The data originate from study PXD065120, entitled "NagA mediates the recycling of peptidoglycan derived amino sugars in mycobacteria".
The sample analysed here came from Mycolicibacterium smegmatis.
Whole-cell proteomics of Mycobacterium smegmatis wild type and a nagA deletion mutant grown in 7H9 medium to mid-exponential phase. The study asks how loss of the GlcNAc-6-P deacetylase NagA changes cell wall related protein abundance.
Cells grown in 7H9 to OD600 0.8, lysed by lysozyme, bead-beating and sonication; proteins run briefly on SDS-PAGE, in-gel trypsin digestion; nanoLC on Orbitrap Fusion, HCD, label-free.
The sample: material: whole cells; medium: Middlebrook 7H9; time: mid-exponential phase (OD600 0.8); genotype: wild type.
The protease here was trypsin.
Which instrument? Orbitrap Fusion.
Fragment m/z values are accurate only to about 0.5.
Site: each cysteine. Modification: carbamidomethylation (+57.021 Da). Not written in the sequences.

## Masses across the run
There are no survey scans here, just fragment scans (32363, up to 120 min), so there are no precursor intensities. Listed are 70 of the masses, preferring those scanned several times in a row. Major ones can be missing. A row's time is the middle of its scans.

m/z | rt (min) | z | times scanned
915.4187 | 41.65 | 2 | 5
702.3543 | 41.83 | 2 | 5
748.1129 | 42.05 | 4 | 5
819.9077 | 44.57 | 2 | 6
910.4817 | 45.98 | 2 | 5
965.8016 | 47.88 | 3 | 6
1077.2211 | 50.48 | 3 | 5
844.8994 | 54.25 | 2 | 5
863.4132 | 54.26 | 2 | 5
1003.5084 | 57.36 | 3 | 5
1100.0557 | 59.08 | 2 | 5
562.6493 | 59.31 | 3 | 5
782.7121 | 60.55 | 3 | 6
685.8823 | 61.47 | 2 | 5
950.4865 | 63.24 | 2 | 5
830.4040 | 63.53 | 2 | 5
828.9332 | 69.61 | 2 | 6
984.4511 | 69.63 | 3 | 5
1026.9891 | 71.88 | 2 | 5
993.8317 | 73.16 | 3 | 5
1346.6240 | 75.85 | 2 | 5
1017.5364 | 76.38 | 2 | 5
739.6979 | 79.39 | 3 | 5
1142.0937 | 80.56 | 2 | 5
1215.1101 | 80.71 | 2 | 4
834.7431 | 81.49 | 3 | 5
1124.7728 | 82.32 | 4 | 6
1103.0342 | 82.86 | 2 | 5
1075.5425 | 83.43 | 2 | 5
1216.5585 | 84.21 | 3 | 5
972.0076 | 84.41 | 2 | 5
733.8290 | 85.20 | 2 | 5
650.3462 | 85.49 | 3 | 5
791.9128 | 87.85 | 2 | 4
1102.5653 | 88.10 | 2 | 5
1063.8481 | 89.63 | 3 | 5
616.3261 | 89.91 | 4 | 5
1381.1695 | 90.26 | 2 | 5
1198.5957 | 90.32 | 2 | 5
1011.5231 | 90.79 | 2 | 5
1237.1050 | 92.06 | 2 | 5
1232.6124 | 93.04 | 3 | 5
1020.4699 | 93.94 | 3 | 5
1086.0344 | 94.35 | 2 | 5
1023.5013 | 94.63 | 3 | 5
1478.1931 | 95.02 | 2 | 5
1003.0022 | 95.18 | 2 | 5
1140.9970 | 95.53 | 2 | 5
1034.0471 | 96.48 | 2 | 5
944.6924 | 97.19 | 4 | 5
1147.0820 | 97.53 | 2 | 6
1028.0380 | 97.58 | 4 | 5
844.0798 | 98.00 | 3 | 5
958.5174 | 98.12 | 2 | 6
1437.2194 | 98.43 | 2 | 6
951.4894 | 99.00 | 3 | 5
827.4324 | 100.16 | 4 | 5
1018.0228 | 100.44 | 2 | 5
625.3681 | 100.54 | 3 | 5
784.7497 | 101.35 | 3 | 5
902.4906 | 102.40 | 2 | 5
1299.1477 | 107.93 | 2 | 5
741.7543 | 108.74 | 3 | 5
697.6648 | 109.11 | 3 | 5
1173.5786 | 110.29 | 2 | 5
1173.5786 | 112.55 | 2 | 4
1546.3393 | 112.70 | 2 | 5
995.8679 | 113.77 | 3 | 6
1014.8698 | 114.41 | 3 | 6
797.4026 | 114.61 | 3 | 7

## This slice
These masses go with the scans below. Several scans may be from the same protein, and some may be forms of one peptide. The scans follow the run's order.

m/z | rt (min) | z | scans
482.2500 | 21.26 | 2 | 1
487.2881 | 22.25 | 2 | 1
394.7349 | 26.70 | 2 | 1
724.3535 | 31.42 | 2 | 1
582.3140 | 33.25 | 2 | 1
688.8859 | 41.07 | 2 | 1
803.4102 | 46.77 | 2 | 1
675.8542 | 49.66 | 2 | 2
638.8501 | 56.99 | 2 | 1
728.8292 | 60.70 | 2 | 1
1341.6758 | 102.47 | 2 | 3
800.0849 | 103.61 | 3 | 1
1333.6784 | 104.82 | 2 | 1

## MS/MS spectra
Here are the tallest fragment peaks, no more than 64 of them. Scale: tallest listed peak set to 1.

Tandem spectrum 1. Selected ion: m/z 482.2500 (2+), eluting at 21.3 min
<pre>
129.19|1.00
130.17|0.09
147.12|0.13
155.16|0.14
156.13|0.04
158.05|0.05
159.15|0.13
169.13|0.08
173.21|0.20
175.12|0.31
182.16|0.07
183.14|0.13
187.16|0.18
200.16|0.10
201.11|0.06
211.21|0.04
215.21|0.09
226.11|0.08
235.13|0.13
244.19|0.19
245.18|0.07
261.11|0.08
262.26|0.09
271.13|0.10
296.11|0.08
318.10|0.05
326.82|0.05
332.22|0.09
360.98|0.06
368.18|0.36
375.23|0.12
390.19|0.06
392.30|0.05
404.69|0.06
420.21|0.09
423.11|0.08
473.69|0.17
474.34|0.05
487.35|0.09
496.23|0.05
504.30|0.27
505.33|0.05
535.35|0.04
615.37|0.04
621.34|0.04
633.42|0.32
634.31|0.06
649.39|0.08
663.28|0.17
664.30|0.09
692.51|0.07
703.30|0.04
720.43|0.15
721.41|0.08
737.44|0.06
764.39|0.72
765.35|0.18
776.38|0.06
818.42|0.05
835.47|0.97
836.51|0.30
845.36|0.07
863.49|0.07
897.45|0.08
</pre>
Ion assignments: 175.12: y1 +R | 262.26: y2 +S | 375.23: y3 +L | 504.30: y4 +E | 633.42: y5 +E | 764.39: y6 +M | 835.47: y7 +A | 200.16: b2 +KA | 158.05: y1-NH3 | 244.19: y2-H2O | 615.37: y5-H2O | 818.42: y7-NH3 | 182.16: b2-H2O | 183.14: b2-NH3 | 505.33: y4 M+1 | 634.31: y5 M+1 | 765.35: y6 M+1 | 836.51: y7 M+1
Candidates, best first:
- KAMEELSR [0.99]

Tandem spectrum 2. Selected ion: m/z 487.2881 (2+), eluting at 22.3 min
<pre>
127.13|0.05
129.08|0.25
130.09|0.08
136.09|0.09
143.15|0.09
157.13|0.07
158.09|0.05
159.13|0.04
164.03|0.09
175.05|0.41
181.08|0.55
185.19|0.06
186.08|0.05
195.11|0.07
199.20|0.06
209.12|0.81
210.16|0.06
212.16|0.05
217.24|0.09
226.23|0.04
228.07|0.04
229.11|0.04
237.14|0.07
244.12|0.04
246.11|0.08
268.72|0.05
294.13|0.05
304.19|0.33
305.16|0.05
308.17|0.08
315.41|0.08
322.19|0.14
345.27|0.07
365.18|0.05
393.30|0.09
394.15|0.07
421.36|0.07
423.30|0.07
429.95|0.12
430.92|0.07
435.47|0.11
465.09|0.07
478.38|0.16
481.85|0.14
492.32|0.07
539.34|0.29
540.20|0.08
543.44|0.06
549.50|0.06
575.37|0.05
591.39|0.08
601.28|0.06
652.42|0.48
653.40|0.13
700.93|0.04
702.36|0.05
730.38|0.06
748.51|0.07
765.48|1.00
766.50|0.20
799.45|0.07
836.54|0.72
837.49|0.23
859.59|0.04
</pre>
Ion assignments: 175.05: y1 +R | 246.11: y2 +A | 345.27: y3 +V | 539.34: y5 +GH | 652.42: y6 +L | 765.48: y7 +L | 836.54: y8 +A | 209.12: b2 +HA | 322.19: b3 +L | 492.32: b5 +LG | 799.45: b8 +HVA | 157.13: y1-H2O | 228.07: y2-H2O | 229.11: y2-NH3 | 748.51: y7-NH3 | 304.19: b3-H2O | 181.08: a2 | 294.13: a3 | 478.38: precursor-H2O^2 | 540.20: y5 M+1 | 653.40: y6 M+1 | 766.50: y7 M+1 | 837.49: y8 M+1
Candidates, best first:
- HALLGHVAR [0.99]

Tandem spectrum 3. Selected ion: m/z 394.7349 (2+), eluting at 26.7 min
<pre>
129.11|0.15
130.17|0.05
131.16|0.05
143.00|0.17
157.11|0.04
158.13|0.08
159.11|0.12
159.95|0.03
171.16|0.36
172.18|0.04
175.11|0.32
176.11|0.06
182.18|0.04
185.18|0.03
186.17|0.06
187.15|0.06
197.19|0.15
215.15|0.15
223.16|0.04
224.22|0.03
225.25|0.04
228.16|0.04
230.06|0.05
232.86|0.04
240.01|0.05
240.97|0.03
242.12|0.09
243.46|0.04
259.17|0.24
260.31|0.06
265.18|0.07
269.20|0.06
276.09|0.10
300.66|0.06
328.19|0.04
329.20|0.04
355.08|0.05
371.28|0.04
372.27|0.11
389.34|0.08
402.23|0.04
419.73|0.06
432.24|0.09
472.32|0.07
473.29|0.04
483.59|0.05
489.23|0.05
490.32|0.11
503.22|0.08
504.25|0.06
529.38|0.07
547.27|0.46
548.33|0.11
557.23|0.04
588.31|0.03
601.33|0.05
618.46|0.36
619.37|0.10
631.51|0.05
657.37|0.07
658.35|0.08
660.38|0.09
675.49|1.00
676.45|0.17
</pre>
Ion assignments: 175.11: y1 +R | 276.09: y2 +T | 389.34: y3 +L | 490.32: y4 +T | 547.27: y5 +G | 618.46: y6 +A | 675.49: y7 +G | 171.16: b2 +LG | 242.12: b3 +A | 157.11: y1-H2O | 158.13: y1-NH3 | 259.17: y2-NH3 | 371.28: y3-H2O | 472.32: y4-H2O | 529.38: y5-H2O | 601.33: y6-NH3 | 657.37: y7-H2O | 658.35: y7-NH3 | 143.00: a2 | 372.27: y3-NH3 or a5 | 548.33: y5 M+1 | 619.37: y6 M+1 | 676.45: y7 M+1
Candidates, best first:
- LGAGTLTR [0.99]

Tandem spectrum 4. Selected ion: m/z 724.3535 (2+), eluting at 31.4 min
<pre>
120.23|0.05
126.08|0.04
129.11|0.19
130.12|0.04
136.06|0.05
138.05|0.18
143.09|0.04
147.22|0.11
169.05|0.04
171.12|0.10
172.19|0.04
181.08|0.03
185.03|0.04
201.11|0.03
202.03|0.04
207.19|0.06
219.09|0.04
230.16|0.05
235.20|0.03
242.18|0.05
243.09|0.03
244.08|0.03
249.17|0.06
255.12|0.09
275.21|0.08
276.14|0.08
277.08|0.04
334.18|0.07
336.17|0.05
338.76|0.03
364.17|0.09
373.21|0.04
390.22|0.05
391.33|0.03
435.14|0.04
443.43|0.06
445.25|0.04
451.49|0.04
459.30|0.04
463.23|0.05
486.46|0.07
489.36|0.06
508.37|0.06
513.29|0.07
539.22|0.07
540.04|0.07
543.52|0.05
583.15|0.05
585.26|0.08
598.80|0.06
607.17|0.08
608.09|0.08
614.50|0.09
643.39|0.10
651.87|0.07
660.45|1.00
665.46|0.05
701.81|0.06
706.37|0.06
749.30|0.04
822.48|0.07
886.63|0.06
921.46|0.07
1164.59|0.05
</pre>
Ion assignments: 508.37: y4 | 749.30: y7 +AGL | 607.17: y11^2 | 235.20: b2 +YA | 364.17: b3 +E | 463.23: b4 +V | 660.45: y6-H2O | 445.25: b4-H2O | 207.19: a2 | 336.17: a3
Candidates, best first:
- YAEVVHAGLGEM[Oxidation]R [0.98]

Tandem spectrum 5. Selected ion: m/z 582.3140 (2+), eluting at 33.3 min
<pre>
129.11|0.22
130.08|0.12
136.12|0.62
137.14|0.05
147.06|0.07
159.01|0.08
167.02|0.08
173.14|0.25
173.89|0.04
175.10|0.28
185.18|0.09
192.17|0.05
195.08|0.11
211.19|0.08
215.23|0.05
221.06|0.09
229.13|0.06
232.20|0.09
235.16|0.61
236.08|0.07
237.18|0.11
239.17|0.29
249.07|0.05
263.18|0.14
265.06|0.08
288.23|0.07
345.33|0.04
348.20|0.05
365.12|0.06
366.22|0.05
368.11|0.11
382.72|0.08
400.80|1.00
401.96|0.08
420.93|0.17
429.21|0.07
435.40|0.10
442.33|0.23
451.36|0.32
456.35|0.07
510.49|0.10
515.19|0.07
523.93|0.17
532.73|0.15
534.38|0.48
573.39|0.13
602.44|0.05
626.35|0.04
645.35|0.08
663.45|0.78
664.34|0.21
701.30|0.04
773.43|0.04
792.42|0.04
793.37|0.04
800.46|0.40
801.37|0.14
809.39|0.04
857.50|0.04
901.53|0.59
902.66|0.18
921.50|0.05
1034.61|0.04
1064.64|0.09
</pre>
Ion assignments: 175.10: y1 +R | 288.23: y2 +I | 435.40: y3 +F | 534.38: y4 +V | 663.45: y5 +E | 800.46: y6 +H | 400.80: y6^2 | 901.53: y7 +T | 451.36: y7^2 | 1064.64: y8 +Y | 532.73: y8^2 | 263.18: b2 +VY | 645.35: y5-H2O | 442.33: y7-H2O^2 | 523.93: y8-H2O^2 | 235.16: a2 | 573.39: precursor-H2O^2 | 136.12: imm Y | 664.34: y5 M+1 | 801.37: y6 M+1 | 902.66: y7 M+1
Candidates, best first:
- VYTHEVFIR [0.99]

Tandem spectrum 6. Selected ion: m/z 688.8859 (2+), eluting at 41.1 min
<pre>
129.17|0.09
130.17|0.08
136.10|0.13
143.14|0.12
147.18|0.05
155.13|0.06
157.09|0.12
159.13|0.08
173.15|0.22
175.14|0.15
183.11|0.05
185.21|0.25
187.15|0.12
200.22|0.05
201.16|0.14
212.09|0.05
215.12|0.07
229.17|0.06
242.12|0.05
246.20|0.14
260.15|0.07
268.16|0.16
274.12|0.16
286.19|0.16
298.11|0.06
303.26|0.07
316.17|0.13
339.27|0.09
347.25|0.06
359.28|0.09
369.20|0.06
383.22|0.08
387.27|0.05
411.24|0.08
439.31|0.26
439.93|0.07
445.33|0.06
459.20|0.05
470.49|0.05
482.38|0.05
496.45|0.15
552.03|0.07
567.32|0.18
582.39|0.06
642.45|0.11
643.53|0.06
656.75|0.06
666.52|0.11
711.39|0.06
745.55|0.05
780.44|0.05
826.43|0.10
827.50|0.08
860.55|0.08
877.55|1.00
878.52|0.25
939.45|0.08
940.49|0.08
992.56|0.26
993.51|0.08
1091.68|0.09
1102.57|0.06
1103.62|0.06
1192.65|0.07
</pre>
Ion assignments: 175.14: y1 +R | 359.28: y3 +AL | 496.45: y4 +H | 567.32: y5 +A | 666.52: y6 +V | 780.44: y7 +N | 877.55: y8 +P | 439.31: y8^2 | 992.56: y9 +D | 1091.68: y10 +V | 1192.65: y11 +T | 185.21: b2 +LA | 286.19: b3 +T | 711.39: b7 | 860.55: y8-NH3 | 268.16: b3-H2O | 482.38: b5-H2O | 157.09: a2 or y1-H2O | 878.52: y8 M+1 | 993.51: y9 M+1
Candidates, best first:
- LATVDPNVAHALR [0.98]

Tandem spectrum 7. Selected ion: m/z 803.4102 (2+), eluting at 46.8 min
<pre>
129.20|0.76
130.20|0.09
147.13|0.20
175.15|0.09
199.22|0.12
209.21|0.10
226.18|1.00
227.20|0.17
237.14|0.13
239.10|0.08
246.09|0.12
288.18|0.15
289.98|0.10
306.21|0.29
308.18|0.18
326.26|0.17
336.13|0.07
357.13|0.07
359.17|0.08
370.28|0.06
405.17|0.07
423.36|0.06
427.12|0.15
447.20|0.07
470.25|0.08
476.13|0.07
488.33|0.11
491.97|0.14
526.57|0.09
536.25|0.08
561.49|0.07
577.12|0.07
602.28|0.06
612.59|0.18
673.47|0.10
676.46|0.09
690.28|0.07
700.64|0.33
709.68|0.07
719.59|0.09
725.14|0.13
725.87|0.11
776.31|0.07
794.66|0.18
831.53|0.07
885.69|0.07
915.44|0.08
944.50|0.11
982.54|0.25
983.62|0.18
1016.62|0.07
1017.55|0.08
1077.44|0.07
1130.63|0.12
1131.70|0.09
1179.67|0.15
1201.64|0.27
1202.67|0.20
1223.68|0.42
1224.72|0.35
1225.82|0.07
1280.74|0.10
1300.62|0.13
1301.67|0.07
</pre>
Ion assignments: 147.13: y1 +K | 246.09: y2 +V | 359.17: y3 +L | 488.33: y4 +E | 915.44: y8 | 1016.62: y9 +T | 1179.67: y10 +Y | 1280.74: y11 +T | 709.68: y12^2 +H | 326.26: b3 +STH | 427.12: b4 +T | 129.20: y1-H2O | 470.25: y4-H2O | 700.64: y12-H2O^2 | 308.18: b3-H2O | 673.47: b6-H2O | 794.66: precursor-H2O^2
Candidates, best first:
- STHTYTAQIDELVK [0.99]

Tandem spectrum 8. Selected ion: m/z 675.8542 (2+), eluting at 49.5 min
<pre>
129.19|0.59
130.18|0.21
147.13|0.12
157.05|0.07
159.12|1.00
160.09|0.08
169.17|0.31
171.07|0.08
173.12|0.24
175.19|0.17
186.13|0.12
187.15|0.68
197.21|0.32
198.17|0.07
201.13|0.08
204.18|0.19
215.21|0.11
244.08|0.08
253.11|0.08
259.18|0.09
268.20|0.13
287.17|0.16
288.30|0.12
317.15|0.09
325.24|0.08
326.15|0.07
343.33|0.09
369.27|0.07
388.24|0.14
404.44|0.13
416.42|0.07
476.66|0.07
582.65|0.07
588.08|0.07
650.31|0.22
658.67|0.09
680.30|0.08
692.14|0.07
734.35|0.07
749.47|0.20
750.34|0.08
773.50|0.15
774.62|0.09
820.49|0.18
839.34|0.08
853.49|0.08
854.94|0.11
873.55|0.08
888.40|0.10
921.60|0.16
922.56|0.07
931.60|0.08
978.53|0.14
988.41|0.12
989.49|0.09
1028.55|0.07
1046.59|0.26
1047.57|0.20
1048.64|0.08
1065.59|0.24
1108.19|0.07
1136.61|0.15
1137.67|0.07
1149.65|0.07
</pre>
Ion assignments: 175.19: y1 +R | 388.24: y3 +NV | 650.31: y5 +FD | 749.47: y6 +V | 820.49: y7 +A | 921.60: y8 +T | 978.53: y9 +G | 1065.59: y10 +S | 1136.61: y11 +A | 215.21: b2 +LT | 197.21: b2-H2O | 268.20: b3-H2O | 187.15: a2 | 750.34: y6 M+1 | 922.56: y8 M+1 | 1137.67: y11 M+1
Candidates, best first:
- LTASGTAVFDNVR [0.99]

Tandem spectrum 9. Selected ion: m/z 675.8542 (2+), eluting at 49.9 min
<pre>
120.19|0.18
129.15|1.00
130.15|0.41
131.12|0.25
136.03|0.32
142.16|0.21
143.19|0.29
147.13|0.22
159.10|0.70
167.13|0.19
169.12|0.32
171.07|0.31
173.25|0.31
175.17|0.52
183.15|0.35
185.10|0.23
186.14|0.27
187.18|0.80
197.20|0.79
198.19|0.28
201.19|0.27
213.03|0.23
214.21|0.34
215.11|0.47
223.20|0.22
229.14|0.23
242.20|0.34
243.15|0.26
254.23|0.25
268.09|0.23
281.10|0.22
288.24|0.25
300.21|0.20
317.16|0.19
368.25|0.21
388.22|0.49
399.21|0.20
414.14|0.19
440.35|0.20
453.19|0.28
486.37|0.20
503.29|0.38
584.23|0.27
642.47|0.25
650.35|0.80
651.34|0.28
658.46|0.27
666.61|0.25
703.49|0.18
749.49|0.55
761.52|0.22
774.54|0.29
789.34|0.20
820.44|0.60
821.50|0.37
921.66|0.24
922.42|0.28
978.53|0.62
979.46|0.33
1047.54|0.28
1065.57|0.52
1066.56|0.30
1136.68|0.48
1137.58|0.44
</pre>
Same precursor as scan 8 and at about the same time. Shared peaks include that scan's y1, y3, y5, y6, y7, y9, y10 and y11.
Ion assignments: 175.17: y1 +R | 388.22: y3 +NV | 503.29: y4 +D | 650.35: y5 +F | 749.49: y6 +V | 820.44: y7 +A | 978.53: y9 +GT | 1065.57: y10 +S | 1136.68: y11 +A | 215.11: b2 +LT | 1047.54: y10-H2O | 197.20: b2-H2O | 584.23: b7-H2O | 187.18: a2 | 120.19: imm F | 651.34: y5 M+1 | 821.50: y7 M+1 | 979.46: y9 M+1 | 1066.56: y10 M+1 | 1137.58: y11 M+1
Candidates, best first:
- LTASGTAVFDNVR [0.99]

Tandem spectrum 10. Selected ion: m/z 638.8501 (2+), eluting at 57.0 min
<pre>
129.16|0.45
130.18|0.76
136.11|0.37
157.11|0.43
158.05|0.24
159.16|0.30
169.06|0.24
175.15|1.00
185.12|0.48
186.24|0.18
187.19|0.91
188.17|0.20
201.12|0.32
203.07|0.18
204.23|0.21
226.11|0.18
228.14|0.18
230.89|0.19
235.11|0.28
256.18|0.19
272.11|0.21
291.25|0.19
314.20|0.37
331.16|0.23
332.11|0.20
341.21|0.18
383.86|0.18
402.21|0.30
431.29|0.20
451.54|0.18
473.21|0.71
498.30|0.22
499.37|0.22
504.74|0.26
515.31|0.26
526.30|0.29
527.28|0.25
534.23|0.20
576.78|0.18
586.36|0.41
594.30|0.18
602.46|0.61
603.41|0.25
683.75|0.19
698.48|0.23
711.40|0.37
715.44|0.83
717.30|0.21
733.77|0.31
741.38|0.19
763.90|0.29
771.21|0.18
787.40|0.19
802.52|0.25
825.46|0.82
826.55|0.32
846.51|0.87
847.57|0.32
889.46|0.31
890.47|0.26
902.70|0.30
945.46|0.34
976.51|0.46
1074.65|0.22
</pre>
Ion assignments: 515.31: y5 | 602.46: y6 +S | 715.44: y7 +L | 846.51: y8 +M | 945.46: y9 +V | 473.21: y9^2 | 1074.65: y10 +E | 203.07: b2 +TT | 431.29: b4 +EV | 157.11: y1-H2O | 256.18: y2-H2O | 498.30: y5-NH3 | 698.48: y7-NH3 | 185.12: b2-H2O | 314.20: b3-H2O | 534.23: a5 | 175.15: y1 or a2 | 603.41: y6 M+1 | 847.57: y8 M+1
Candidates, best first:
- TTEVMLSGAIVR [0.99]

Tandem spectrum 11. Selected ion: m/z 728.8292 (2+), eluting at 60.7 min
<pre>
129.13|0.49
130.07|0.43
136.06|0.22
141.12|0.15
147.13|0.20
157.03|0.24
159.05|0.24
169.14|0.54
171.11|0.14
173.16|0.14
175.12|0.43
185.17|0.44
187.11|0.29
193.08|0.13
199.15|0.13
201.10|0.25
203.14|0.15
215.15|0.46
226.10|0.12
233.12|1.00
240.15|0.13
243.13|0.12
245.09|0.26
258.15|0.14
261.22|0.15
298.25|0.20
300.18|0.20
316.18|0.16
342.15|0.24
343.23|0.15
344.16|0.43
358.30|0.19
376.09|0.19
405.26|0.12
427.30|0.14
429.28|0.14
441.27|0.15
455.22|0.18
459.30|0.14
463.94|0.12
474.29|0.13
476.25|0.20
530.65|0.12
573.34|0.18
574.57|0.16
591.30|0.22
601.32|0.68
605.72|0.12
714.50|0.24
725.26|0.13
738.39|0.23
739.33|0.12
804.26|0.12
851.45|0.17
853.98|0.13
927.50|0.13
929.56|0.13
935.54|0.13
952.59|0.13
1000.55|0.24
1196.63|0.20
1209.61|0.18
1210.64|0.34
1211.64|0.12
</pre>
Ion assignments: 147.13: y1 +K | 405.26: y3 +EE | 476.25: y4 +A | 591.30: y5 +D | 738.39: y6 +F | 851.45: y7 +L | 952.59: y8 +T | 1196.63: y10 +DE | 261.22: b2 +M[Oxidation]I | 376.09: b3 +D | 129.13: y1-H2O | 258.15: y2-H2O | 459.30: y4-NH3 | 573.34: y5-H2O | 935.54: y8-NH3 | 243.13: b2-H2O | 358.30: b3-H2O | 233.12: a2 | 739.33: y6 M+1
Candidates, best first:
- M[Oxidation]IDETLFDAEEK [0.99]

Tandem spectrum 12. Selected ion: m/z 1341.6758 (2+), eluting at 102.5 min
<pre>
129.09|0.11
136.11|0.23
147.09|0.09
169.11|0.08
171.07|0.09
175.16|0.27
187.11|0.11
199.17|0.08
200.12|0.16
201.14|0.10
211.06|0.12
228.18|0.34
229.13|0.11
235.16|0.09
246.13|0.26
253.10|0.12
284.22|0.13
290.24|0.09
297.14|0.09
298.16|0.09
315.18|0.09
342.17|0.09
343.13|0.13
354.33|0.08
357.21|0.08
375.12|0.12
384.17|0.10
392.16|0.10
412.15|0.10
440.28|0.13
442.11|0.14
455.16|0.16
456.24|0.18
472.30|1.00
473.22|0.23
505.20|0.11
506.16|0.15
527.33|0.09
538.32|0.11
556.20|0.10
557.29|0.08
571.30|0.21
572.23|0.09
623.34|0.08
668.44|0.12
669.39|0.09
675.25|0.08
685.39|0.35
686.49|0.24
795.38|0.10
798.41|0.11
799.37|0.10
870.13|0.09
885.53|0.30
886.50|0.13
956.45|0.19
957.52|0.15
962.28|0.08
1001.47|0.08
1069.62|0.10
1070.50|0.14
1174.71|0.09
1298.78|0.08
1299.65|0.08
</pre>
Ion assignments: 175.16: y1 +R | 246.13: y2 +A | 375.12: y3 +E | 472.30: y4 +P | 571.30: y5 +V | 685.39: y6 +N | 798.41: y7 +I | 885.53: y8 +S | 956.45: y9 +A | 1069.62: y10 +L | 1298.78: y12 +TQ | 228.18: b2 +IN | 456.24: b4 +ID | 357.21: y3-H2O | 211.06: b2-NH3 | 200.12: a2 | 136.11: imm Y | 473.22: y4 M+1 | 572.23: y5 M+1 | 886.50: y8 M+1 | 957.52: y9 M+1 | 1299.65: y12 M+1
Candidates, best first:
- INIDYYGSM[Oxidation]TPITQLASINVPEAR [0.99]

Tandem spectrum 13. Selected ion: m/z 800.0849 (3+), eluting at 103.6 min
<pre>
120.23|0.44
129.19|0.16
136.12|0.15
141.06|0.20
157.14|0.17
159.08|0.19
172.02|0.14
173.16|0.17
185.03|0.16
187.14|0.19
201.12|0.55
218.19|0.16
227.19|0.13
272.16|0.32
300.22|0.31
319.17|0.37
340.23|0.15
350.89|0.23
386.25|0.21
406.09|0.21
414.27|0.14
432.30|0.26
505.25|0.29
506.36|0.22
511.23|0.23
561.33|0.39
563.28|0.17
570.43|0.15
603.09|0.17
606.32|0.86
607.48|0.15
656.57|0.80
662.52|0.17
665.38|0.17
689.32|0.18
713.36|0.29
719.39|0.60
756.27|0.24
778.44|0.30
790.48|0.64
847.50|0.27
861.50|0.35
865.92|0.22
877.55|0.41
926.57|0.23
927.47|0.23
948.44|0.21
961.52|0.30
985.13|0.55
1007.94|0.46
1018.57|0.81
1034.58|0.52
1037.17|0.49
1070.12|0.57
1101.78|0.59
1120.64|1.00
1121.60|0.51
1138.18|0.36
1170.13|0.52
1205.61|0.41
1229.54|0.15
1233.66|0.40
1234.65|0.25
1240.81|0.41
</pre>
Ion assignments: 218.19: y2 +AK | 319.17: y3 +T | 432.30: y4 +L | 561.33: y5 +E | 662.52: y6 +T | 847.50: y8 +AN | 961.52: y9 +N | 1018.57: y10 +G | 300.22: b2 +LW | 665.38: b5 +LDH | 778.44: b6 +I | 877.55: b7 +V | 948.44: b8 +A | 1120.64: b10 +GD | 1233.66: b11 +L | 719.39: b13^2 +FG | 129.19: y1-H2O | 414.27: y4-H2O | 272.16: a2 | 120.23: imm F | 159.08: imm W | 1121.60: b10 M+1 | 1234.65: b11 M+1
Candidates, best first:
- LWLDHIVAGDLFGNANTELTAK [0.99]

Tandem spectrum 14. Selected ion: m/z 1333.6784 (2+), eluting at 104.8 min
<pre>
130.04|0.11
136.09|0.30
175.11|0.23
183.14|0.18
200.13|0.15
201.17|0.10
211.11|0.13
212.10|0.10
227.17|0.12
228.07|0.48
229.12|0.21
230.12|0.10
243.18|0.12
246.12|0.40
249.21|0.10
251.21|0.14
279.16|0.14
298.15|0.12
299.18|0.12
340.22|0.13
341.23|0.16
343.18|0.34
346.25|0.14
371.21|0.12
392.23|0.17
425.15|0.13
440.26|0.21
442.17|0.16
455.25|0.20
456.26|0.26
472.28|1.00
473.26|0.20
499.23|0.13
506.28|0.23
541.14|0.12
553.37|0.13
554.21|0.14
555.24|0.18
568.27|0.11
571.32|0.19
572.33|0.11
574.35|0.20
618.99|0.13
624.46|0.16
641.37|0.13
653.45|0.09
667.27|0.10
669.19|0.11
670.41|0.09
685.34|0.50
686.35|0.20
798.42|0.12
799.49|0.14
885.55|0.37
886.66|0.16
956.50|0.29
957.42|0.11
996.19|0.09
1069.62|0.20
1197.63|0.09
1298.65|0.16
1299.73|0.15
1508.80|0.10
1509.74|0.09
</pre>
Compared with scan 12, this peptide measures about 15.99 Da lighter. Shared peaks include scan 12's y4, y5, y6, y7, y8, y9, y10 and y12.
Ion assignments: 175.11: y1 +R | 246.12: y2 +A | 472.28: y4 +PE | 571.32: y5 +V | 685.34: y6 +N | 798.42: y7 +I | 885.55: y8 +S | 956.50: y9 +A | 1069.62: y10 +L | 1197.63: y11 +Q | 1298.65: y12 +T | 1508.80: y14 +PI | 228.07: b2 +IN | 341.23: b3 +I | 456.26: b4 +D | 455.25: y4-NH3 | 553.37: y5-H2O | 211.11: b2-NH3 | 200.13: a2 | 136.09: imm Y | 473.26: y4 M+1 | 686.35: y6 M+1 | 886.66: y8 M+1 | 957.42: y9 M+1 | 1299.73: y12 M+1 | 1509.74: y14 M+1
Candidates, best first:
- INIDYYGSMTPITQLASINVPEAR [0.99]

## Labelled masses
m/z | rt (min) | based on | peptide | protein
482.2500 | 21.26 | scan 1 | KAMEELSR | frr
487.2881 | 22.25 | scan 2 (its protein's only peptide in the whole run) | HALLGHVAR | FMN-binding negative transcriptional regulator (I7G1Z5) (rests on one peptide)
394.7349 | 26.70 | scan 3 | LGAGTLTR | dnaX
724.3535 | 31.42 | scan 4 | YAEVVHAGLGEM[Oxidation]R | dnaX
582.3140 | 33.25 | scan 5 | VYTHEVFIR | Dibenzothiophene monooxygenase (I7FP17)
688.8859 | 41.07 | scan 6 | LATVDPNVAHALR | Dibenzothiophene monooxygenase (I7FP17)
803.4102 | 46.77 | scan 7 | STHTYTAQIDELVK | frr
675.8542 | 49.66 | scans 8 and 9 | LTASGTAVFDNVR | Dibenzothiophene monooxygenase (I7FP17)
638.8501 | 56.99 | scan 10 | TTEVMLSGAIVR | dnaX
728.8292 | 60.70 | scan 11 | M[Oxidation]IDETLFDAEEK | frr
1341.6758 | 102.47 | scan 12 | INIDYYGSM[Oxidation]TPITQLASINVPEAR | frr
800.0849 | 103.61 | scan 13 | LWLDHIVAGDLFGNANTELTAK | Dibenzothiophene monooxygenase (I7FP17)
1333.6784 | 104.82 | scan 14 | INIDYYGSMTPITQLASINVPEAR | frr

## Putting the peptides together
- Scans 1, 7, 11, 12 and 14: 4 peptides of Ribosome-recycling factor (frr, A0QVE0). These scans cover residues 1-12, 40-63, 134-141 and 163-176 of its 185 residues.
- Scans 3, 4 and 10: 3 peptides of DNA polymerase III subunit gamma/tau (dnaX, I7GFL4). These scans cover residues 328-348 and 534-545 of its 665 residues.
- Scans 5, 6, 8, 9 and 13: 4 peptides of Dibenzothiophene monooxygenase (MSMEI_3985, I7FP17). These scans cover residues 81-93, 113-134 and 209-230 of its 409 residues.